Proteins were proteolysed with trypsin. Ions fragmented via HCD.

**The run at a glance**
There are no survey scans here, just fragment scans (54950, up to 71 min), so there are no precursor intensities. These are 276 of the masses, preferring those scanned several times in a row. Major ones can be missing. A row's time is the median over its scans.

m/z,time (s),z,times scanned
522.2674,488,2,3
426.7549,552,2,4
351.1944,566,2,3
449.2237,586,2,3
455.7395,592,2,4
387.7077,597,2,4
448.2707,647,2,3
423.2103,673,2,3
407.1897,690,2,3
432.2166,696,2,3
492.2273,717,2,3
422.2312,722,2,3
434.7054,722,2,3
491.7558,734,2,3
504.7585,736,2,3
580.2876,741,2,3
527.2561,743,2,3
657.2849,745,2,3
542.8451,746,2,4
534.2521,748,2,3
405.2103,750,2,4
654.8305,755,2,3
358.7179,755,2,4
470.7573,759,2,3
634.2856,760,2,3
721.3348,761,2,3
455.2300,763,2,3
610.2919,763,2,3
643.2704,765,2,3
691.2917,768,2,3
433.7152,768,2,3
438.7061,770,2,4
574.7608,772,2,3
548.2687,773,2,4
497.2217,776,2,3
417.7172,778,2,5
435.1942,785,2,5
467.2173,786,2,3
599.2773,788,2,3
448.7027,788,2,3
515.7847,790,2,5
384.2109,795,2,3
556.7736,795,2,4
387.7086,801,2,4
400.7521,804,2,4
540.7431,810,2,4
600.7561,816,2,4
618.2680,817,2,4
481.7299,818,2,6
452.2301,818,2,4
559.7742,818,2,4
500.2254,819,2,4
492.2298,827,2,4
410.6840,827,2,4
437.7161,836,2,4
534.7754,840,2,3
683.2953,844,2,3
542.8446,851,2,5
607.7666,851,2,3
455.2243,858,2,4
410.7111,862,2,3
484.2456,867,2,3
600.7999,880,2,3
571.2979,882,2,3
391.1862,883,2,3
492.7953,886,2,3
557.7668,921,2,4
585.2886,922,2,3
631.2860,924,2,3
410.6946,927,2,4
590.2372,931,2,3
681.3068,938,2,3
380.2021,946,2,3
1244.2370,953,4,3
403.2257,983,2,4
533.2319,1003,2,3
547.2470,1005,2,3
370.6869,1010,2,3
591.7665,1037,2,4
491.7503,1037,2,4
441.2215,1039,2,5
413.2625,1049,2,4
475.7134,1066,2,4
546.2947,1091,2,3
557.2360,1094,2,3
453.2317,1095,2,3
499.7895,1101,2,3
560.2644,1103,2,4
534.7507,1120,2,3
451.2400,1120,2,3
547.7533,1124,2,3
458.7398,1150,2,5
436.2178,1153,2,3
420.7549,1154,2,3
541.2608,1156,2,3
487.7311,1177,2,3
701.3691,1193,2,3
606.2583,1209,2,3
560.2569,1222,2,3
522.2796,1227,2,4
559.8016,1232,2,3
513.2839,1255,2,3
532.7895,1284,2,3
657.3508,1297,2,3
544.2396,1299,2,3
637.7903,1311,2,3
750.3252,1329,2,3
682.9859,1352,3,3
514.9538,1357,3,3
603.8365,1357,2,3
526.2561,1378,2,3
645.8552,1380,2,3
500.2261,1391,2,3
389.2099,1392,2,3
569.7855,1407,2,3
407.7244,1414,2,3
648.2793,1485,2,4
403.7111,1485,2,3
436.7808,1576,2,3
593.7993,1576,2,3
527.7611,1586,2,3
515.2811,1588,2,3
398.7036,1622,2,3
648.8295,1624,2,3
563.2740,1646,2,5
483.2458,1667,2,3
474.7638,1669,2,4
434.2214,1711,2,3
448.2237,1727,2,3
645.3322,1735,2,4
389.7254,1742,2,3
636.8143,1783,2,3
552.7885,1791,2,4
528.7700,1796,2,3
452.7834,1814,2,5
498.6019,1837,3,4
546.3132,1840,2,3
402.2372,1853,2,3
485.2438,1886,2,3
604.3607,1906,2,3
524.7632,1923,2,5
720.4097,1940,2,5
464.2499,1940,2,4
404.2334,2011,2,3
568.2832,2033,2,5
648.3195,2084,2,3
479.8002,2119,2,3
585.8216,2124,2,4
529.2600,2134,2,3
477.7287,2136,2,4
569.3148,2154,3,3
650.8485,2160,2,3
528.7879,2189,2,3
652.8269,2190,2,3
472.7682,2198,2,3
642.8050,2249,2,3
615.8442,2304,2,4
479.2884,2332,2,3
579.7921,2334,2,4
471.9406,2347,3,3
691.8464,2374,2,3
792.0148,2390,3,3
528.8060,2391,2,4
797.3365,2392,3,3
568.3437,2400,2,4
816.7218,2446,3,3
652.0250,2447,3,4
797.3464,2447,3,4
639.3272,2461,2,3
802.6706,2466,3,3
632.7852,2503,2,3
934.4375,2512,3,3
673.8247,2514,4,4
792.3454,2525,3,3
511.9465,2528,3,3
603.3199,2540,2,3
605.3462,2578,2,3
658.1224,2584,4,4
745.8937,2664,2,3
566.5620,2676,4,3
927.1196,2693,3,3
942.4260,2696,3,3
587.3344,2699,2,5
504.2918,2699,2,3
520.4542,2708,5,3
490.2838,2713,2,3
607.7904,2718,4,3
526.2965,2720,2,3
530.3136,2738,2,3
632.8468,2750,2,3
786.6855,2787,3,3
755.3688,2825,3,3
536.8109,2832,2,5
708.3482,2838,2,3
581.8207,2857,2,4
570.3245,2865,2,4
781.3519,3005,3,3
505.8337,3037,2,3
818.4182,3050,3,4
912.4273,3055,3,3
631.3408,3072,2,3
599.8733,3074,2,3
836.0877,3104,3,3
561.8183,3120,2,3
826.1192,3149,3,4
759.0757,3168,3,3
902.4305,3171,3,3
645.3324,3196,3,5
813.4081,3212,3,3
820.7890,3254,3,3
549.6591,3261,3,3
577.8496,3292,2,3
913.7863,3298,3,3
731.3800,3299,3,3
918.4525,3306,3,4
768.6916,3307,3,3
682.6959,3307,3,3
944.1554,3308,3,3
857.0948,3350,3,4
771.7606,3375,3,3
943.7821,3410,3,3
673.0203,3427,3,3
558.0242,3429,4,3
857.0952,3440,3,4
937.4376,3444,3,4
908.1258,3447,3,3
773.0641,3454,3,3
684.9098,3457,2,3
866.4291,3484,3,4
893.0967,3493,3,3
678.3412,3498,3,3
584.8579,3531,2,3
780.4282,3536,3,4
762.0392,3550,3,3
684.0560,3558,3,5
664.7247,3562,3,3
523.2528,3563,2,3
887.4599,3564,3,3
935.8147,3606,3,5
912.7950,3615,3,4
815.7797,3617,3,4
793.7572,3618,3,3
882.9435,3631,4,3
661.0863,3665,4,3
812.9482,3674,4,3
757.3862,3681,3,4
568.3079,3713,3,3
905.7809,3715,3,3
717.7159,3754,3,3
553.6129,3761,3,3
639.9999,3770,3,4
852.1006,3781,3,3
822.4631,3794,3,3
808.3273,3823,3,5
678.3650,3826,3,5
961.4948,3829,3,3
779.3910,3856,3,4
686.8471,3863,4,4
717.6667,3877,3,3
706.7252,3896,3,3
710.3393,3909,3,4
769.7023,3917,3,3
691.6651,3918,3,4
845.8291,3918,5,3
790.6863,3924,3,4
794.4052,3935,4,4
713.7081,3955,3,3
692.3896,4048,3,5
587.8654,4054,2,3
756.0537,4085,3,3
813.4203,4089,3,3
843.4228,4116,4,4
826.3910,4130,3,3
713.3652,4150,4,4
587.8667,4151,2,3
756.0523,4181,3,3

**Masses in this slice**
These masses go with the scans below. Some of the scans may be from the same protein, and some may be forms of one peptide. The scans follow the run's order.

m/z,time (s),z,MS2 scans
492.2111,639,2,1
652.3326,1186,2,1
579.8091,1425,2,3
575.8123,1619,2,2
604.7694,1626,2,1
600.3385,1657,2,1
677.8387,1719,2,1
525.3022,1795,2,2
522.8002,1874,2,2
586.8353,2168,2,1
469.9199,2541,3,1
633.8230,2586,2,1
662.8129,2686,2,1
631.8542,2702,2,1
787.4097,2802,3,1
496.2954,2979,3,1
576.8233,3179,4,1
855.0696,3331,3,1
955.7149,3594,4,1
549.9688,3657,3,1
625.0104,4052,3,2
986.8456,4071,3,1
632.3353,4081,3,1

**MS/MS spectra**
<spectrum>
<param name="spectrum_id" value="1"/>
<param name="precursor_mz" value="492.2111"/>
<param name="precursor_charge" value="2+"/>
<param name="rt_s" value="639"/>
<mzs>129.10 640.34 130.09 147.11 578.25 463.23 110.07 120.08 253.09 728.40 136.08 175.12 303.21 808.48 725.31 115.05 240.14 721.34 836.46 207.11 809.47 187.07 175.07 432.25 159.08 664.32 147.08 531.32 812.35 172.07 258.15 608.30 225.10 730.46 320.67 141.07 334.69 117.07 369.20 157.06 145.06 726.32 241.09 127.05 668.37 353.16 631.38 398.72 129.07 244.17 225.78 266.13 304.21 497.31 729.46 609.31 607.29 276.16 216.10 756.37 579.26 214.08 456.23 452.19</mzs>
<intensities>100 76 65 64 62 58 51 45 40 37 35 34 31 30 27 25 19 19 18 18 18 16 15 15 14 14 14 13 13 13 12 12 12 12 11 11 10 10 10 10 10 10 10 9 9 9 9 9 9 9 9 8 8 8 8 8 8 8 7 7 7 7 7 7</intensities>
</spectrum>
Interpreted peaks:
115.05 → b2+
120.08 → immonium F
172.07 → b3+
175.12 → y1+
241.09 → b4-H2O+
463.23 → y4+
578.25 → y5+
812.35 → y7+
Plausible peptides:
- GGGSFDSSNR	0.98
Probably co-isolated: ADAGHVGVEK (2+), giving y1+ 147.11, b2+ 187.07, y2+ 276.16, y4+ 432.25, b5+ 452.19, y5+ 531.32, y6+ 668.37

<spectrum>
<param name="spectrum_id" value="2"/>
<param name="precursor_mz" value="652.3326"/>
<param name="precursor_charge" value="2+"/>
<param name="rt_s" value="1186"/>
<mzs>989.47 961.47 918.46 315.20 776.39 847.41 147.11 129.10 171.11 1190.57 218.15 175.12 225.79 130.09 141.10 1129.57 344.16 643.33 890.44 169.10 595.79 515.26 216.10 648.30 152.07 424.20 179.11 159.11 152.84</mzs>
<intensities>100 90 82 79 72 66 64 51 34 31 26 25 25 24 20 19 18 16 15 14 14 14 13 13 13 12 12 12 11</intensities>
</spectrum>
Interpreted peaks:
129.10 → y1-H2O+
130.09 → y1-NH3+
141.10 → int AP-CO
147.11 → y1+
169.10 → int AP
171.11 → b2+
218.15 → y2+
315.20 → y3+
344.16 → int GSQA
515.26 → y11-NH3++
595.79 → y13++
643.33 → parent-H2O++
776.39 → y8+
847.41 → b9+
918.46 → y10+
961.47 → a11+
989.47 → b11+
1190.57 → y13+
Plausible peptides:
- IGSQAAPAEAAPAK + a sodium ion in place of a proton (+21.982 Da) (site open)	0.90

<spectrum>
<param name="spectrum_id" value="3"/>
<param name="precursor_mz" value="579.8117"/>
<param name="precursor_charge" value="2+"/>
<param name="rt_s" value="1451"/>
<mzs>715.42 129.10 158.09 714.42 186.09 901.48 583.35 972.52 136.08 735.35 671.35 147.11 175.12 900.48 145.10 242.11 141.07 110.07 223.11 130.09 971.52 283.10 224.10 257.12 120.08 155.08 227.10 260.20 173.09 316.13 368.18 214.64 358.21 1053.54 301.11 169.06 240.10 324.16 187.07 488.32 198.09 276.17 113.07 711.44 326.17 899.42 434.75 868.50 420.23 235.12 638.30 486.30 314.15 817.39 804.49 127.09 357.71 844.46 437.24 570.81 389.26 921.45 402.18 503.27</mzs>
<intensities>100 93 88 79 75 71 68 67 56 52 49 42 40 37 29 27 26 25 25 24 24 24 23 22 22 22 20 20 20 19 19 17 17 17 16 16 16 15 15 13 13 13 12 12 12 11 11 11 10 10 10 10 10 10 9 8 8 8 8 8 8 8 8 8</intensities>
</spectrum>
Interpreted peaks:
120.08 → immonium F
129.10 → y1-H2O+
130.09 → y1-NH3+
147.11 → y1+
169.06 → b2-H2O+
187.07 → b2+
260.20 → y2+
283.10 → b3-H2O+
301.11 → b3+
486.30 → y4+
570.81 → parent-H2O++
583.35 → y5+
711.44 → y6+
899.42 → b8+
Plausible peptides:
- EGNFKPPEIK	0.99
Probably co-isolated: NAAGEPEVLTR (2+), giving y1+ 175.12, b2+ 186.09, b3+ 257.12, b4+ 314.15, y4+ 488.32, y6+ 714.42, y8+ 900.48, y9+ 971.52

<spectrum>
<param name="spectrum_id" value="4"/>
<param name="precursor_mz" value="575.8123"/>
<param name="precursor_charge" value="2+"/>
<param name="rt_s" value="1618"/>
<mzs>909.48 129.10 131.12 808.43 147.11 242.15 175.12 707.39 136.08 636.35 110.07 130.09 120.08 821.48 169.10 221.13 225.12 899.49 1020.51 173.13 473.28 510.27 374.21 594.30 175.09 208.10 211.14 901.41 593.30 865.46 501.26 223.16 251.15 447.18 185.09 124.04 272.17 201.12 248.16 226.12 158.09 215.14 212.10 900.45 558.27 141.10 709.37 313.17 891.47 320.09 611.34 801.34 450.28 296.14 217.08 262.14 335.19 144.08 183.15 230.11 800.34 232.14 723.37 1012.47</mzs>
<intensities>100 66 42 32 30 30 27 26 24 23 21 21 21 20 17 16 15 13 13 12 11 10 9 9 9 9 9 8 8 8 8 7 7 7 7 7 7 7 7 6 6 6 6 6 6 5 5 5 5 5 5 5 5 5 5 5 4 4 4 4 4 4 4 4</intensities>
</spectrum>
Interpreted peaks:
136.08 → immonium Y
158.09 → y1-NH3+
175.12 → y1+
225.12 → b2-NH3+
242.15 → b2+
473.28 → y4+
510.27 → y9-H2O++
636.35 → y5+
707.39 → y6+
808.43 → y7+
891.47 → y8-H2O+
909.48 → y8+
1020.51 → y9-NH3+
Plausible peptides:
- LQTTAYNALR	0.99

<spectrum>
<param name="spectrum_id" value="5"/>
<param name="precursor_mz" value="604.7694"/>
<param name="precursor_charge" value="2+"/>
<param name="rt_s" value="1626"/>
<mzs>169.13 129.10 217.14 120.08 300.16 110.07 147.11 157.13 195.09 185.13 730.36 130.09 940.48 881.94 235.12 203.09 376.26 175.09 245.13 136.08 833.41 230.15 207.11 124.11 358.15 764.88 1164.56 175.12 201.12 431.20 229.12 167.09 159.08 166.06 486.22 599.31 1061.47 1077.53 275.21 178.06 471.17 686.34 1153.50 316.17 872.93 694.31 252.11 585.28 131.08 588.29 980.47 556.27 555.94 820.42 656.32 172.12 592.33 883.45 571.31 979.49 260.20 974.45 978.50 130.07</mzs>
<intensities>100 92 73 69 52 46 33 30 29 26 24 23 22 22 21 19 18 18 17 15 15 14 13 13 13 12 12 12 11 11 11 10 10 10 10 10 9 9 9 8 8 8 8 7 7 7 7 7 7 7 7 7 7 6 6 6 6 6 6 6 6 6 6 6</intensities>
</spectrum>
Interpreted peaks:
120.08 → immonium F
129.10 → y1-H2O+
130.09 → y1-NH3+
147.11 → y1+
207.11 → a2+
260.20 → y2+
730.36 → y6+
1061.47 → y9+
Plausible peptides:
- FSEDPDEEIK	0.99
Probably co-isolated: IMALDLPHGGHLSHGYQTDTKK (4+), giving b2+ 245.13, y2+ 275.21, b3+ 316.17, y3+ 376.26, y5+ 592.33, y8+ 940.48, y9+ 1077.53, y10+ 1164.56

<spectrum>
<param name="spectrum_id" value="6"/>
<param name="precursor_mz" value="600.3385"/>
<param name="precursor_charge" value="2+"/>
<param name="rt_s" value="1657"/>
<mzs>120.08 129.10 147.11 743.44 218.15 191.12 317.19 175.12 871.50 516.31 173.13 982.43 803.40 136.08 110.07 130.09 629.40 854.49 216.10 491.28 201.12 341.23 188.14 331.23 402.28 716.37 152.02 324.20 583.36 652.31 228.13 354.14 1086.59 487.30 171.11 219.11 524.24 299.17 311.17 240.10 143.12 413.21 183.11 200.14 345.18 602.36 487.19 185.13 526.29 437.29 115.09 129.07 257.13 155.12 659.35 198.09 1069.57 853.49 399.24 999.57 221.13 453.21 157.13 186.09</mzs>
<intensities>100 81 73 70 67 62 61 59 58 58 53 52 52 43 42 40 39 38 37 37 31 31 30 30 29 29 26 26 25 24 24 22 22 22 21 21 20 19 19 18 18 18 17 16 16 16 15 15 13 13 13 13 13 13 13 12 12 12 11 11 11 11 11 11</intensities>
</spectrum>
Interpreted peaks:
129.10 → y1-H2O+
130.09 → y1-NH3+
147.11 → y1+
173.13 → a2+
183.11 → b2-H2O+
200.14 → y2-H2O+
201.12 → b2+
218.15 → y2+
299.17 → int LNA
311.17 → b3-H2O+
331.23 → y3+
402.28 → y4+
413.21 → int NLNA
516.31 → y5+
629.40 → y6+
743.44 → y7+
871.50 → y8+
999.57 → y9+
1069.57 → y10-NH3+
1086.59 → y10+
Plausible peptides:
- LSQQNLNALAK	0.99

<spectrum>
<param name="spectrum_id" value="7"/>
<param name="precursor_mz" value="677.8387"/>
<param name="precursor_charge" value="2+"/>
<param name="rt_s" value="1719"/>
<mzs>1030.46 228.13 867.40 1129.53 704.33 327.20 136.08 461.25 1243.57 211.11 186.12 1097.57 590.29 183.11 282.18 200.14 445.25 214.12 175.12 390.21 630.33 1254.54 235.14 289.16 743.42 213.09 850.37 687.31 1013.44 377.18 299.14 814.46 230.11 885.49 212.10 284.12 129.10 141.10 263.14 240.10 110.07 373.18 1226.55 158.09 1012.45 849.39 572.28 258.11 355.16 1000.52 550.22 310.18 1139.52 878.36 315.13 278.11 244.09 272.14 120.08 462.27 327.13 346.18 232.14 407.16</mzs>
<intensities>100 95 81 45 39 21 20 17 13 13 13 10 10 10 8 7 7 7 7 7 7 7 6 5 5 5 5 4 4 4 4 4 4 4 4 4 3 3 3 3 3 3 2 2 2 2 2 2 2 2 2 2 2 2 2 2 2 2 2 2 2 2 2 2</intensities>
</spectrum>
Interpreted peaks:
158.09 → y1-NH3+
175.12 → y1+
230.11 → a2+
232.14 → y2+
240.10 → b2-H2O+
258.11 → b2+
355.16 → b3+
630.33 → y7+
743.42 → y8+
814.46 → y9+
885.49 → y10+
1000.52 → y11+
1097.57 → y12+
Plausible peptides:
- QEPDAALGNGGLGR	0.85
- something else	0.15

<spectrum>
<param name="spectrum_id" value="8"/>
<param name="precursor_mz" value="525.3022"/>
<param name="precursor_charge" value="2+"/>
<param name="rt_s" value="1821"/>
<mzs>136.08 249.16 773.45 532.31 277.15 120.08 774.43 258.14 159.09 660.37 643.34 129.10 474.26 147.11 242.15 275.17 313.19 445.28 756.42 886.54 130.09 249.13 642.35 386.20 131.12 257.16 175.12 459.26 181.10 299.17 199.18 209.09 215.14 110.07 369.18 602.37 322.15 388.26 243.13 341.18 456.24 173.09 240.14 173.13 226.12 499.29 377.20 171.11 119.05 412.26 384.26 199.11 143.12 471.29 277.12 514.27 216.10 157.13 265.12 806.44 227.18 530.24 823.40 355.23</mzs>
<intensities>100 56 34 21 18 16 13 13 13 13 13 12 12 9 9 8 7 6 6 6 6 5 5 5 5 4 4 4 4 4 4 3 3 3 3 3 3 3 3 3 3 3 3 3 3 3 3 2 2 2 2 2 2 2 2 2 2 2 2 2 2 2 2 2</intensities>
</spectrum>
Interpreted peaks:
129.10 → y1-H2O+
130.09 → y1-NH3+
136.08 → immonium Y
143.12 → int GL-CO
147.11 → y1+
171.11 → int GL
199.18 → int LL-CO
216.10 → int QS
227.18 → int LL
242.15 → int LQ
249.16 → a2+
257.16 → y2-H2O+
258.14 → y2-NH3+
275.17 → y2+
277.15 → b2+
299.17 → int GLQ
355.23 → int LLQ
386.20 → int LQSG
388.26 → y3+
445.28 → y4+
532.31 → y5+
642.35 → y6-H2O+
643.34 → y6-NH3+
660.37 → y6+
773.45 → y7+
886.54 → y8+
Plausible peptides:
- YLLQSGLQK	0.99

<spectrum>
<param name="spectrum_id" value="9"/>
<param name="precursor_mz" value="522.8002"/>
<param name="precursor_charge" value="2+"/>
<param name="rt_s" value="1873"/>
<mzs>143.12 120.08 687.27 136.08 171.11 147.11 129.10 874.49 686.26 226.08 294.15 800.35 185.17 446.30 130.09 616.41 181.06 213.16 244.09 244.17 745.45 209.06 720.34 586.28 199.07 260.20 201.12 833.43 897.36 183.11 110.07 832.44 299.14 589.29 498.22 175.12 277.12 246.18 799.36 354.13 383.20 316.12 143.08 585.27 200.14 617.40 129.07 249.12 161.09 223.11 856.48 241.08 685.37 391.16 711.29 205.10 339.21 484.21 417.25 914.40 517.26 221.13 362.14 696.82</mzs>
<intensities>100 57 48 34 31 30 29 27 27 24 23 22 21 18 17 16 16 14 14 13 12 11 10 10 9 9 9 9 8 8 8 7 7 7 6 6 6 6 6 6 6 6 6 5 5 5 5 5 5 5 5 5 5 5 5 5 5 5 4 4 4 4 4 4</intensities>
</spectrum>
Interpreted peaks:
129.10 → y1-H2O+
130.09 → y1-NH3+
143.12 → a2+
147.11 → y1+
171.11 → b2+
260.20 → y2+
316.12 → int EEG
446.30 → y4+
616.41 → y6+
745.45 → y7+
856.48 → y8-H2O+
874.49 → y8+
Plausible peptides:
- AVEEGISVIK	0.99

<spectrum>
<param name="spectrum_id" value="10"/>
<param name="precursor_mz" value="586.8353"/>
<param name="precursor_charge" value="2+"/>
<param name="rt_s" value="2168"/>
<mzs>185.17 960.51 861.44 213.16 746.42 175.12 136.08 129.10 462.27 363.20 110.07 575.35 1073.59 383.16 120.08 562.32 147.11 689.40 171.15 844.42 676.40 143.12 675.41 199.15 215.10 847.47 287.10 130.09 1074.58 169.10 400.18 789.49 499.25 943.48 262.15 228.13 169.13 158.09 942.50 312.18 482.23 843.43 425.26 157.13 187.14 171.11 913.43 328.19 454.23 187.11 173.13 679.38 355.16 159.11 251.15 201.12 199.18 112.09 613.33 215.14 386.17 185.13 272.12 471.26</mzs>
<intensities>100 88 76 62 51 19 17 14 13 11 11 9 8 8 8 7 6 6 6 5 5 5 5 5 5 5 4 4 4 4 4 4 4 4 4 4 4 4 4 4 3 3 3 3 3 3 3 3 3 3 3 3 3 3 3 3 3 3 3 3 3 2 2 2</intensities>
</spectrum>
Interpreted peaks:
112.09 → immonium R-NH3
158.09 → y1-NH3+
173.13 → int VT-CO
175.12 → y1+
185.17 → a2+
187.11 → int VD-CO
201.12 → int VT
213.16 → b2+
215.10 → int VD
228.13 → int NL
262.15 → y2+
272.12 → int VDG
287.10 → int DGN
328.19 → int LVD
363.20 → y3+
386.17 → int VDGN
462.27 → y4+
575.35 → y5+
689.40 → y6+
746.42 → y7+
843.43 → y8-H2O+
844.42 → y8-NH3+
861.44 → y8+
942.50 → y9-H2O+
960.51 → y9+
1073.59 → y10+
Plausible peptides:
- VLVDGNLVTSR	0.99

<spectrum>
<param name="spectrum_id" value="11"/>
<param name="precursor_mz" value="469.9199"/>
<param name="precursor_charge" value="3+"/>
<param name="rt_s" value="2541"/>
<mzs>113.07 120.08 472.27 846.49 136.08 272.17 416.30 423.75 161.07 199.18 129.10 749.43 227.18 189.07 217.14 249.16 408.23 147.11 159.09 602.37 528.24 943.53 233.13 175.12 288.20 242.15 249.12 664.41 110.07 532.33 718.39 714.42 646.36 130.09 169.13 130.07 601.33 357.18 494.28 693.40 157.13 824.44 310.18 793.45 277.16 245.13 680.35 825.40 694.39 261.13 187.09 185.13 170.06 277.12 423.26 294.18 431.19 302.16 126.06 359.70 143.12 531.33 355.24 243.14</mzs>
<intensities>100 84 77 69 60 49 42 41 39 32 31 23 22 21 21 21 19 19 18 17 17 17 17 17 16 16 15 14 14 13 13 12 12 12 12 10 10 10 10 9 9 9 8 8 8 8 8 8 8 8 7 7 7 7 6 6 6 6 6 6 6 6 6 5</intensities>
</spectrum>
Interpreted peaks:
120.08 → immonium F
129.10 → y1-H2O+
130.09 → y1-NH3+
136.08 → immonium Y
147.11 → y1+
161.07 → a2+
189.07 → b2+
217.14 → int MI-CO
233.13 → int YP-CO
245.13 → int MI
249.16 → int IY-CO
261.13 → int YP
277.16 → int IY
302.16 → b3+
416.30 → y3+
423.75 → y7++
431.19 → int PFAD
472.27 → y8++
528.24 → int PPFAD
531.33 → y4+
602.37 → y5+
749.43 → y6+
846.49 → y7+
943.53 → y8+
Plausible peptides:
- GMIYPPFADIRK	0.99

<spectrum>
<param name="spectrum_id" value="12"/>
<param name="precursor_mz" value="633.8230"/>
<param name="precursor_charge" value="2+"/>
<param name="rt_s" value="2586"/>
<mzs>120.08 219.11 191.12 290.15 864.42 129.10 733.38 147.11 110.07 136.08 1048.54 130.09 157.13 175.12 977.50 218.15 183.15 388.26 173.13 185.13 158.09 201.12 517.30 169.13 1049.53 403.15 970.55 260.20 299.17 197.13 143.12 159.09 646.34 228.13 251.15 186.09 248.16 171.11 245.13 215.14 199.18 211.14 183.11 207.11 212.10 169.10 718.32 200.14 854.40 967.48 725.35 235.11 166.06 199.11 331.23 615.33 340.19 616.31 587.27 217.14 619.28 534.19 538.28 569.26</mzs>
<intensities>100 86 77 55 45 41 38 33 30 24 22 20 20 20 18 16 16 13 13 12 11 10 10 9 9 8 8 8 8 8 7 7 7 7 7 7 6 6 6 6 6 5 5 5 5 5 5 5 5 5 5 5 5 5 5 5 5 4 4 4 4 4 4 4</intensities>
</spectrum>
Interpreted peaks:
120.08 → immonium F
129.10 → y1-H2O+
130.09 → y1-NH3+
143.12 → int GI-CO
147.11 → y1+
157.13 → int AL-CO
171.11 → int GI
185.13 → int AL
191.12 → a2+
200.14 → y2-H2O+
201.12 → y2-NH3+
217.14 → int LM-CO
218.15 → y2+
219.11 → b2+
245.13 → int LM
290.15 → b3+
331.23 → y3+
388.26 → y4+
403.15 → int SEEG
517.30 → y5+
646.34 → y6+
733.38 → y7+
864.42 → y8+
977.50 → y9+
1048.54 → y10+
Plausible peptides:
- AFALMSEEGIAK	0.99

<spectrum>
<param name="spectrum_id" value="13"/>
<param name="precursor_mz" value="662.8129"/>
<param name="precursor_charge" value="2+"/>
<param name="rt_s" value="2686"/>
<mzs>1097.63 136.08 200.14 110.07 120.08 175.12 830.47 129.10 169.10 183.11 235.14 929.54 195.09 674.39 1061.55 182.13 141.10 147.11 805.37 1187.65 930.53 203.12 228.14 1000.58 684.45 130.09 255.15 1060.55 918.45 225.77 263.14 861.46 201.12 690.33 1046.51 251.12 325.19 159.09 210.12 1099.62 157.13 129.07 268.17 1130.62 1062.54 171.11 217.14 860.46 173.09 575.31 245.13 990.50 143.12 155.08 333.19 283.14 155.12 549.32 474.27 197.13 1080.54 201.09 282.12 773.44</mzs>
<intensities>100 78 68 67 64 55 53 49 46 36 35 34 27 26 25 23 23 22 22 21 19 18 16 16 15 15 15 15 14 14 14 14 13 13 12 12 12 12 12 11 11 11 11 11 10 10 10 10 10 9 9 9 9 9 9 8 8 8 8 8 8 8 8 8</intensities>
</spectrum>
Interpreted peaks:
120.08 → immonium F
175.12 → y1+
251.12 → a2+
333.19 → y3+
575.31 → y5+
805.37 → y7+
918.45 → y8+
1046.51 → y9+
Plausible peptides:
- FMQIDDLESAR	0.99

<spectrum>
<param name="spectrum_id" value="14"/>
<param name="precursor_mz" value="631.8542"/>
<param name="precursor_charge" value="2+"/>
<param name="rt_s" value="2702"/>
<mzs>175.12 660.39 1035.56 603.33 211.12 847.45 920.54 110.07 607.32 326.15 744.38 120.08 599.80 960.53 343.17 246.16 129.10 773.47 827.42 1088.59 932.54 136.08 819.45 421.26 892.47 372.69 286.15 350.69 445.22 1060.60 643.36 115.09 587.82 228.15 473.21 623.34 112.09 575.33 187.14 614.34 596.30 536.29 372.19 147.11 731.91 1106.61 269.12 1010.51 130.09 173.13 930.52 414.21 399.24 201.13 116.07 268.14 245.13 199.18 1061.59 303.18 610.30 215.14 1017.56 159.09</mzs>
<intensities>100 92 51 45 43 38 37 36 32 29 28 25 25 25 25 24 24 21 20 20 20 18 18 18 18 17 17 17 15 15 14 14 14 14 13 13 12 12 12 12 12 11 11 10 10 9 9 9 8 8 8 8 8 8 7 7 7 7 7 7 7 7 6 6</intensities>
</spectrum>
Interpreted peaks:
112.09 → immonium R-NH3
120.08 → immonium F
175.12 → y1+
211.12 → b2-NH3+
228.15 → b2+
245.13 → int PF
286.15 → y2-NH3+
303.18 → y2+
326.15 → b3-NH3+
343.17 → b3+
350.69 → b6++
399.24 → y3-NH3+
473.21 → b4-NH3+
536.29 → b9-NH3++
575.33 → a5+
603.33 → b5+
623.34 → parent-NH3++
643.36 → y5-NH3+
660.39 → y5+
773.47 → y6+
819.45 → a7+
847.45 → b7+
920.54 → y7+
932.54 → a8+
960.53 → b8+
1017.56 → y8-H2O+
1035.56 → y8+
1060.60 → a9+
1088.59 → b9+
Plausible peptides:
- ARDFLPFLQR	0.99

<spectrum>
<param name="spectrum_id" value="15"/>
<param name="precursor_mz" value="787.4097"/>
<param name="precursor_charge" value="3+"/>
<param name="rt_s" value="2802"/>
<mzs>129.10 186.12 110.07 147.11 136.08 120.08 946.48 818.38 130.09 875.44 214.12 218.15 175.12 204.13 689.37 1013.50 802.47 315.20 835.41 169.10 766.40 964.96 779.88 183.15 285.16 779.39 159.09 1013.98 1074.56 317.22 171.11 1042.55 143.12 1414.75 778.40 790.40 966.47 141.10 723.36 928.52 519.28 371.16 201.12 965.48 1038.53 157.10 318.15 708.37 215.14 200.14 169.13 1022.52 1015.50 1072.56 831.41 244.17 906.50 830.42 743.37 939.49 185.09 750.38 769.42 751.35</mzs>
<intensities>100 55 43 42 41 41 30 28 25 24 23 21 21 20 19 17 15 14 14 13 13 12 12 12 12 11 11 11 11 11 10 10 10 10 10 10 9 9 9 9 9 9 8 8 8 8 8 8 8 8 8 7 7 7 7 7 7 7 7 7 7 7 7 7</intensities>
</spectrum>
Interpreted peaks:
120.08 → immonium F
129.10 → y1-H2O+
130.09 → y1-NH3+
147.11 → y1+
186.12 → y2-H2O+
204.13 → y2+
317.22 → y3+
371.16 → int PSAD
519.28 → y5+
779.88 → b14++
802.47 → y8+
818.38 → b7+
946.48 → b8+
1013.50 → b19-H2O++
1013.98 → b19-NH3++
1022.52 → b19++
1414.75 → y14+
Plausible peptides:
- GRDVFNEKPSADELLAVSDIGK	0.90

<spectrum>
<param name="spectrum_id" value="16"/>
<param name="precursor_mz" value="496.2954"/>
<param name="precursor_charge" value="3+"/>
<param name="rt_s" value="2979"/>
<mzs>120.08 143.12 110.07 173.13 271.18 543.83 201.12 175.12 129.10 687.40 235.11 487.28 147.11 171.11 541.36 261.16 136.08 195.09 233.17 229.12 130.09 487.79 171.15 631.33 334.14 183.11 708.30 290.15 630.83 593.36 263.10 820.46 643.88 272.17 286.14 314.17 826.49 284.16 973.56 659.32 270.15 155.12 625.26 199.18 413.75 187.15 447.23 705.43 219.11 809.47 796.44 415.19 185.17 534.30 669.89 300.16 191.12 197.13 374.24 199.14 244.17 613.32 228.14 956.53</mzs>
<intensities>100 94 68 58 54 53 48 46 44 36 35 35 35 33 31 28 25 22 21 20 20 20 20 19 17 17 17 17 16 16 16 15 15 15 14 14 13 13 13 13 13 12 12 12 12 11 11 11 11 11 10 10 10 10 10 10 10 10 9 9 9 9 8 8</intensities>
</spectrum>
Interpreted peaks:
120.08 → immonium F
143.12 → int AV-CO
171.11 → int AV
173.13 → a2+
175.12 → y1+
183.11 → b2-H2O+
191.12 → int FA-CO
201.12 → b2+
219.11 → int FA
229.12 → int DI
233.17 → int LF-CO
261.16 → int LF
271.18 → y4++
272.17 → y2+
284.16 → b3-H2O+
286.14 → int AVD
413.75 → y7++
487.28 → y8++
541.36 → y4+
543.83 → y9++
593.36 → y10++
643.88 → y11++
687.40 → y12++
809.47 → y7-NH3+
826.49 → y7+
956.53 → y8-NH3+
973.56 → y8+
Plausible peptides:
- ISTVLFAVDIRPR	0.99

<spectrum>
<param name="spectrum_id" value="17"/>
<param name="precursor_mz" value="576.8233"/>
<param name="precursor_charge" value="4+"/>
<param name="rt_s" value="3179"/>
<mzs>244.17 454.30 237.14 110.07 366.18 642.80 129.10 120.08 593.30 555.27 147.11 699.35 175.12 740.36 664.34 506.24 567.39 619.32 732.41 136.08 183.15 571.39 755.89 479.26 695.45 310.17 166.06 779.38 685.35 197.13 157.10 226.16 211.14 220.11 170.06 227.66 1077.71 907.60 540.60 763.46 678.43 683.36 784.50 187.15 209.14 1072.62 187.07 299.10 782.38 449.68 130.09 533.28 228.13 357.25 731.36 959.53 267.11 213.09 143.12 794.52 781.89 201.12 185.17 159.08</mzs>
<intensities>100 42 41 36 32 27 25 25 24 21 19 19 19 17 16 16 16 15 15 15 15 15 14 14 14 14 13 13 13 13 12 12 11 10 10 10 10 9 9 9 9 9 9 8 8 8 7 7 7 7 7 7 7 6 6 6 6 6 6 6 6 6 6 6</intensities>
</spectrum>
Interpreted peaks:
110.07 → immonium H
129.10 → y1-H2O+
130.09 → y1-NH3+
147.11 → y1+
159.08 → int AD-CO
183.15 → int LP-CO
187.07 → int AD
209.14 → a2+
211.14 → int LP
213.09 → int DP
226.16 → y2-H2O+
227.66 → y4++
228.13 → int LN
237.14 → b2+
244.17 → y2+
267.11 → int HE
357.25 → y3+
366.18 → b3+
454.30 → y4+
479.26 → b4+
506.24 → int PDVHG
567.39 → y5+
593.30 → b5+
642.80 → b12++
664.34 → b6+
678.43 → y6-NH3+
695.45 → y6+
699.35 → b13++
755.89 → b14++
763.46 → y14++
779.38 → b7+
794.52 → y7+
907.60 → y8+
1077.71 → y10+
Plausible peptides:
- VHELNADPDVHGILVQLPLPK	0.99

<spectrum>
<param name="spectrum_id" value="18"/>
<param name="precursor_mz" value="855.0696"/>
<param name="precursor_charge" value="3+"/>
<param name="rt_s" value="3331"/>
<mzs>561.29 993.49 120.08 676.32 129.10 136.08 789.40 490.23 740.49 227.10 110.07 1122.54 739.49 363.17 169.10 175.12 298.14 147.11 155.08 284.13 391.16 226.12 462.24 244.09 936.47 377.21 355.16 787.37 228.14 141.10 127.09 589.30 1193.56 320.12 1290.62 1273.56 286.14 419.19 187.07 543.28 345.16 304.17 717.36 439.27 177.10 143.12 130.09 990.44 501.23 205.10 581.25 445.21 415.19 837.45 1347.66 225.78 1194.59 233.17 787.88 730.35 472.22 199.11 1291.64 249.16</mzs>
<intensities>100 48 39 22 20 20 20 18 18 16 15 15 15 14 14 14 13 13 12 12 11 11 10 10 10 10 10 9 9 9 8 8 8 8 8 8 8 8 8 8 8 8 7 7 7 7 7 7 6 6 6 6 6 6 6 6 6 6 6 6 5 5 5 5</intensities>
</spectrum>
Interpreted peaks:
120.08 → immonium F
127.09 → int GP-CO
129.10 → y1-H2O+
130.09 → y1-NH3+
141.10 → int PA-CO
147.11 → y1+
155.08 → int GP
169.10 → int PA
177.10 → int GF-CO
187.07 → b2+
199.11 → int PE-CO
205.10 → int GF
226.12 → int GPA
227.10 → int PE
228.14 → int VQ
244.09 → b3+
284.13 → int PEG
286.14 → int PST
298.14 → int PAE
304.17 → int GFV
320.12 → int DGF
355.16 → int EGPA
363.17 → a4+
377.21 → y3+
391.16 → b4+
462.24 → a5+
472.22 → b5-H2O+
490.23 → b5+
543.28 → y5-H2O+
561.29 → y5+
581.25 → int PEGPAE
589.30 → b6+
676.32 → y6+
717.36 → b7+
787.37 → y15++
789.40 → y7+
936.47 → y8+
990.44 → b10+
993.49 → y9+
1122.54 → y10+
1193.56 → y11+
1273.56 → b13+
1290.62 → y12+
1347.66 → y13+
Plausible peptides:
- ADGFVVQTGDPEGPAEGFIDPSTEK	0.99

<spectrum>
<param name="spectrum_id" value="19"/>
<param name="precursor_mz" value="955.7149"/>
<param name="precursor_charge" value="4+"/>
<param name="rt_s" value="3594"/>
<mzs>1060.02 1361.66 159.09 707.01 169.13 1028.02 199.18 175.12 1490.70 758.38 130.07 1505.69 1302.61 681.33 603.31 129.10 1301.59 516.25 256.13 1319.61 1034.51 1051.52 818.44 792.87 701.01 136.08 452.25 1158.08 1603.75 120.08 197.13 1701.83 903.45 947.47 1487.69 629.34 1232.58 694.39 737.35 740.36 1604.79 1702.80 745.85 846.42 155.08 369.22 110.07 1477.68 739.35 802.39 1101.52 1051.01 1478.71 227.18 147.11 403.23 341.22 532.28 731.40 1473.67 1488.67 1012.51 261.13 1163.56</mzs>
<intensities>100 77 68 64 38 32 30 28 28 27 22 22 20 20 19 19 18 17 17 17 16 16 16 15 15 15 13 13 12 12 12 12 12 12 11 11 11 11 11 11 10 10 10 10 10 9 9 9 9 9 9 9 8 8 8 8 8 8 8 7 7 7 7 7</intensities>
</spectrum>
Interpreted peaks:
110.07 → immonium H
120.08 → immonium F
136.08 → immonium Y
155.08 → int GP
159.09 → immonium W
169.13 → int PV-CO
175.12 → y1+
197.13 → int PV
199.18 → a2+
227.18 → b2+
256.13 → int GPT
261.13 → int LM[Oxidation]
369.22 → int PGTL
403.23 → y3+
452.25 → int PVPGT
516.25 → int PGTLM[Oxidation]
532.28 → y4+
603.31 → y5+
629.34 → int PGTLM[Oxidation]I
681.33 → y12++
707.01 → y19+++
731.40 → y6+
737.35 → y13-NH3++
745.85 → y13++
792.87 → b14-H2O++
802.39 → y14++
818.44 → y7+
846.42 → b7+
903.45 → b8+
947.47 → y8+
1028.02 → y19-CH4SO++
1034.51 → y9+
1051.01 → y19-H2O++
1051.52 → y19-NH3++
1060.02 → y19++
1101.52 → b10+
1158.08 → y21++
1163.56 → y10+
1232.58 → b11+
1301.59 → b12-H2O+
1319.61 → b12+
1361.66 → y12+
1473.67 → y13-NH3+
1478.71 → y27-H2O++
1487.69 → y27++
1490.70 → y13+
1505.69 → b13+
1603.75 → y14+
1701.83 → b15+
Plausible peptides:
- LIDYGFHGPTMSWPVPGTLM[Oxidation]IEPTESESKAELDR	0.98

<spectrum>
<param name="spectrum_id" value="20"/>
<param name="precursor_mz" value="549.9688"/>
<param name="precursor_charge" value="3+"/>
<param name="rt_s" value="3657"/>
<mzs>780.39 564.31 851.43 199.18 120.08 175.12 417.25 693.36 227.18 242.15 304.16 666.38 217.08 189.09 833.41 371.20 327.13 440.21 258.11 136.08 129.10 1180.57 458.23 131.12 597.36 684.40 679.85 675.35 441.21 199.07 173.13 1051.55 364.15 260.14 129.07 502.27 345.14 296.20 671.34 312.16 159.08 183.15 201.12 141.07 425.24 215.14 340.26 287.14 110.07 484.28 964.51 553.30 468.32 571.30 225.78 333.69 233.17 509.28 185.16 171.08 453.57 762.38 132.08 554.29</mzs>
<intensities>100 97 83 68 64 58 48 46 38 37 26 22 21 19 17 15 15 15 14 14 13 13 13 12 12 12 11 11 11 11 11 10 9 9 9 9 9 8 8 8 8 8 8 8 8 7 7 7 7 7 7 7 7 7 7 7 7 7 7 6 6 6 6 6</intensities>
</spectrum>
Interpreted peaks:
120.08 → immonium F
141.07 → int AS-H2O
159.08 → int AS
173.13 → int SI-CO
175.12 → y1+
189.09 → int ES-CO
199.07 → int ES-H2O
199.18 → a2+
201.12 → int SI
217.08 → int ES
227.18 → b2+
242.15 → int LQ
258.11 → int QE
287.14 → y2-NH3+
304.16 → y2+
327.13 → int QES-H2O
340.26 → b3+
345.14 → int QES
364.15 → int SEF
371.20 → int LQE
417.25 → y3+
458.23 → int LQES
468.32 → b4+
484.28 → int ILQE
564.31 → y4+
597.36 → b5+
666.38 → b6-H2O+
675.35 → y5-H2O+
684.40 → b6+
693.36 → y5+
762.38 → y6-H2O+
780.39 → y6+
833.41 → y7-H2O+
851.43 → y7+
964.51 → y8+
1051.55 → y9+
Plausible peptides:
- LILQESIASEFLER	0.99

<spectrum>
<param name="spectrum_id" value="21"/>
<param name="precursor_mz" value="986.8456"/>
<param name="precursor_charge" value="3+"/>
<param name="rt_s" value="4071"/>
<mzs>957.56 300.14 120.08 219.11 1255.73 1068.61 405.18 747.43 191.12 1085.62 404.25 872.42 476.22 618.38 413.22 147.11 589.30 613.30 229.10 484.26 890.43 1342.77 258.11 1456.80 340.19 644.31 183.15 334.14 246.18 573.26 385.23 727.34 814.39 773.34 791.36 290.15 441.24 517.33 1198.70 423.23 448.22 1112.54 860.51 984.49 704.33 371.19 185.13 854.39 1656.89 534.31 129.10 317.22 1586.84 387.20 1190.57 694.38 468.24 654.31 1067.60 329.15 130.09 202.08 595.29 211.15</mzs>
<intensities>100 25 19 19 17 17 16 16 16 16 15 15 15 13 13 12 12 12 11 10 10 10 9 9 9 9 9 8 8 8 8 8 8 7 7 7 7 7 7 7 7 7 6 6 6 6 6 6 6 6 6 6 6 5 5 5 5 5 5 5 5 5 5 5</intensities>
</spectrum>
Interpreted peaks:
120.08 → immonium F
129.10 → y1-H2O+
130.09 → y1-NH3+
147.11 → y1+
183.15 → int PI-CO
185.13 → int AL
191.12 → a2+
202.08 → int NS
211.15 → int PI
219.11 → b2+
229.10 → int PM
246.18 → y2+
258.11 → int ADA
290.15 → b3+
300.14 → int PMA
317.22 → y3+
334.14 → int FAD
340.19 → int PIE
404.25 → y4+
405.18 → b4+
413.22 → int PMAL
441.24 → int PIET
448.22 → a5+
476.22 → b5+
517.33 → y5+
534.31 → y10-H2O++
589.30 → b6+
613.30 → int PMALAE
618.38 → y6+
704.33 → b7+
747.43 → y7+
791.36 → b8+
860.51 → y8+
872.42 → b9-H2O+
890.43 → b9+
957.56 → y9+
1067.60 → y10-H2O+
1068.61 → y10-NH3+
1085.62 → y10+
1198.70 → y11+
1255.73 → y12+
1342.77 → y13+
1456.80 → y14+
1656.89 → y16+
Plausible peptides:
- AFADALDSVPMALAENSGLQPIETLSAVK	0.99

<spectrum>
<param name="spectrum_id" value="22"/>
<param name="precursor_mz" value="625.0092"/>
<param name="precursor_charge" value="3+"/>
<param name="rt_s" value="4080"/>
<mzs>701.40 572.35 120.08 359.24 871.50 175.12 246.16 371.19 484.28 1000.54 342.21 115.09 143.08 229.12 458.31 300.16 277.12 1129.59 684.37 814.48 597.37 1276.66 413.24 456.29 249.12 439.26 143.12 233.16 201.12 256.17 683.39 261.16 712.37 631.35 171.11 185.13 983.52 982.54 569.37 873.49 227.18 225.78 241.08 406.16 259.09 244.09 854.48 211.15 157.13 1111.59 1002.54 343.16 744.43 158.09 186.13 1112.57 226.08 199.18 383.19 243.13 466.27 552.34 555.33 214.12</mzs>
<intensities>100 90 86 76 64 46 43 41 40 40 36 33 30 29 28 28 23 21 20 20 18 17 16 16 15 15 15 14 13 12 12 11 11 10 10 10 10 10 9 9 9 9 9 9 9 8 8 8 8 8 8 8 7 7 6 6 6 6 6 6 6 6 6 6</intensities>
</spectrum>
Interpreted peaks:
115.09 → a2+
120.08 → immonium F
143.08 → b2+
143.12 → int GL-CO
157.13 → int AL-CO
158.09 → y1-NH3+
171.11 → int GL
175.12 → y1+
185.13 → int AL
186.13 → int NV-CO
199.18 → int LL-CO
201.12 → int LD-CO
214.12 → int NV
226.08 → int EN-H2O
227.18 → int LL
229.12 → int LD
233.16 → int LF-CO
241.08 → int EE-H2O
243.13 → int LE
244.09 → int EN
246.16 → y2+
249.12 → int FE-CO
256.17 → b3+
259.09 → int EE
261.16 → int LF
277.12 → int FE
300.16 → int ALD
342.21 → int LDL
343.16 → int ENV
359.24 → y3+
371.19 → b4+
406.16 → int FEE
413.24 → int ALDL
458.31 → y4+
466.27 → b5-H2O+
484.28 → b5+
555.33 → y5-NH3+
569.37 → a6+
572.35 → y5+
597.37 → b6+
683.39 → y6-H2O+
684.37 → y6-NH3+
701.40 → y6+
744.43 → b7+
814.48 → y7+
854.48 → y8-NH3+
871.50 → y8+
982.54 → y9-H2O+
983.52 → y9-NH3+
1000.54 → y9+
1111.59 → y10-H2O+
1129.59 → y10+
1276.66 → y11+
Plausible peptides:
- AALDLLFEEGLENVIAR	0.99

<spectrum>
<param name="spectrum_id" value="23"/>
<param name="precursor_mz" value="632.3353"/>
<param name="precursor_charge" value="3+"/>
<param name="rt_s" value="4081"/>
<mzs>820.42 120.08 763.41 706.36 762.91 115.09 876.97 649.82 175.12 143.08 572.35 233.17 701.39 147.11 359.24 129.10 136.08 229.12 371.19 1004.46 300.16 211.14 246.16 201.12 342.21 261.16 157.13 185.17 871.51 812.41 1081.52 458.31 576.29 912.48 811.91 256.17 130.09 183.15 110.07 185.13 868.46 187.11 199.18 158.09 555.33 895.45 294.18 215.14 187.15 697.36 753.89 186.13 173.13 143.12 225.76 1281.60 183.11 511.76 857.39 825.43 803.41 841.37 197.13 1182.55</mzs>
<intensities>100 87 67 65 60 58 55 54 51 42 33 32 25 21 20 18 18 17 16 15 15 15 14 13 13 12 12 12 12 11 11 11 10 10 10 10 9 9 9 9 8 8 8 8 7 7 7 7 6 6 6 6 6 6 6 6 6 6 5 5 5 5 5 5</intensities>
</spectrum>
Relative to scan 22, the neutral mass is about 21.98 Da heavier. Recurring here: that scan's b4+, y1+, y2+, y3+, y4+, y5+, y6+ and y8+.
Interpreted peaks:
115.09 → a2+
120.08 → immonium F
143.08 → b2+
157.13 → int AL-CO
158.09 → y1-NH3+
175.12 → y1+
185.13 → int AL
201.12 → int LD-CO
229.12 → int LD
233.17 → int LF-CO
246.16 → y2+
256.17 → b3+
261.16 → int LF
300.16 → int ALD
359.24 → y3+
371.19 → b4+
458.31 → y4+
555.33 → y5-NH3+
572.35 → y5+
576.29 → y10++
649.82 → y11++
697.36 → y12-H2O++
701.39 → y6+
706.36 → y12++
762.91 → y13++
763.41 → y13++ isotope
811.91 → y14-NH3++
820.42 → y14++
868.46 → y15-NH3++
871.51 → y8+
876.97 → y15++
895.45 → b8+
912.48 → y16++
1081.52 → b10+
1281.60 → y11-NH3+
Plausible peptides:
- AALDLLFEEGLENVIAR with a sodium ion in place of a proton (+21.982 Da) (unlocalised)	0.90

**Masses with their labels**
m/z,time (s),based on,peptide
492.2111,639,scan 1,GGGSFDSSNR
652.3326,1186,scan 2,"IGSQAAPAEAAPAK plus a sodium ion in place of a proton (+21.982 Da), site not determined"
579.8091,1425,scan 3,EGNFKPPEIK
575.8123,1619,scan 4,LQTTAYNALR
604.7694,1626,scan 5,FSEDPDEEIK
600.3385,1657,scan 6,LSQQNLNALAK
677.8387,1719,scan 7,QEPDAALGNGGLGR
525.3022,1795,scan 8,YLLQSGLQK
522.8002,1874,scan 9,AVEEGISVIK
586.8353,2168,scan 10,VLVDGNLVTSR
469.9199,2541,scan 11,GMIYPPFADIRK
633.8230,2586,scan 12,AFALMSEEGIAK
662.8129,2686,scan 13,FMQIDDLESAR
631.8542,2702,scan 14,ARDFLPFLQR
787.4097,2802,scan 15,GRDVFNEKPSADELLAVSDIGK
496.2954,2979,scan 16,ISTVLFAVDIRPR
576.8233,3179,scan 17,VHELNADPDVHGILVQLPLPK
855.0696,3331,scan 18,ADGFVVQTGDPEGPAEGFIDPSTEK
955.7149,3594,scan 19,LIDYGFHGPTMSWPVPGTLM[Oxidation]IEPTESESKAELDR
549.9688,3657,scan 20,LILQESIASEFLER
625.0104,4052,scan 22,AALDLLFEEGLENVIAR
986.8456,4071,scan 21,AFADALDSVPMALAENSGLQPIETLSAVK
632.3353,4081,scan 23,"AALDLLFEEGLENVIAR plus a sodium ion in place of a proton (+21.982 Da), site not determined"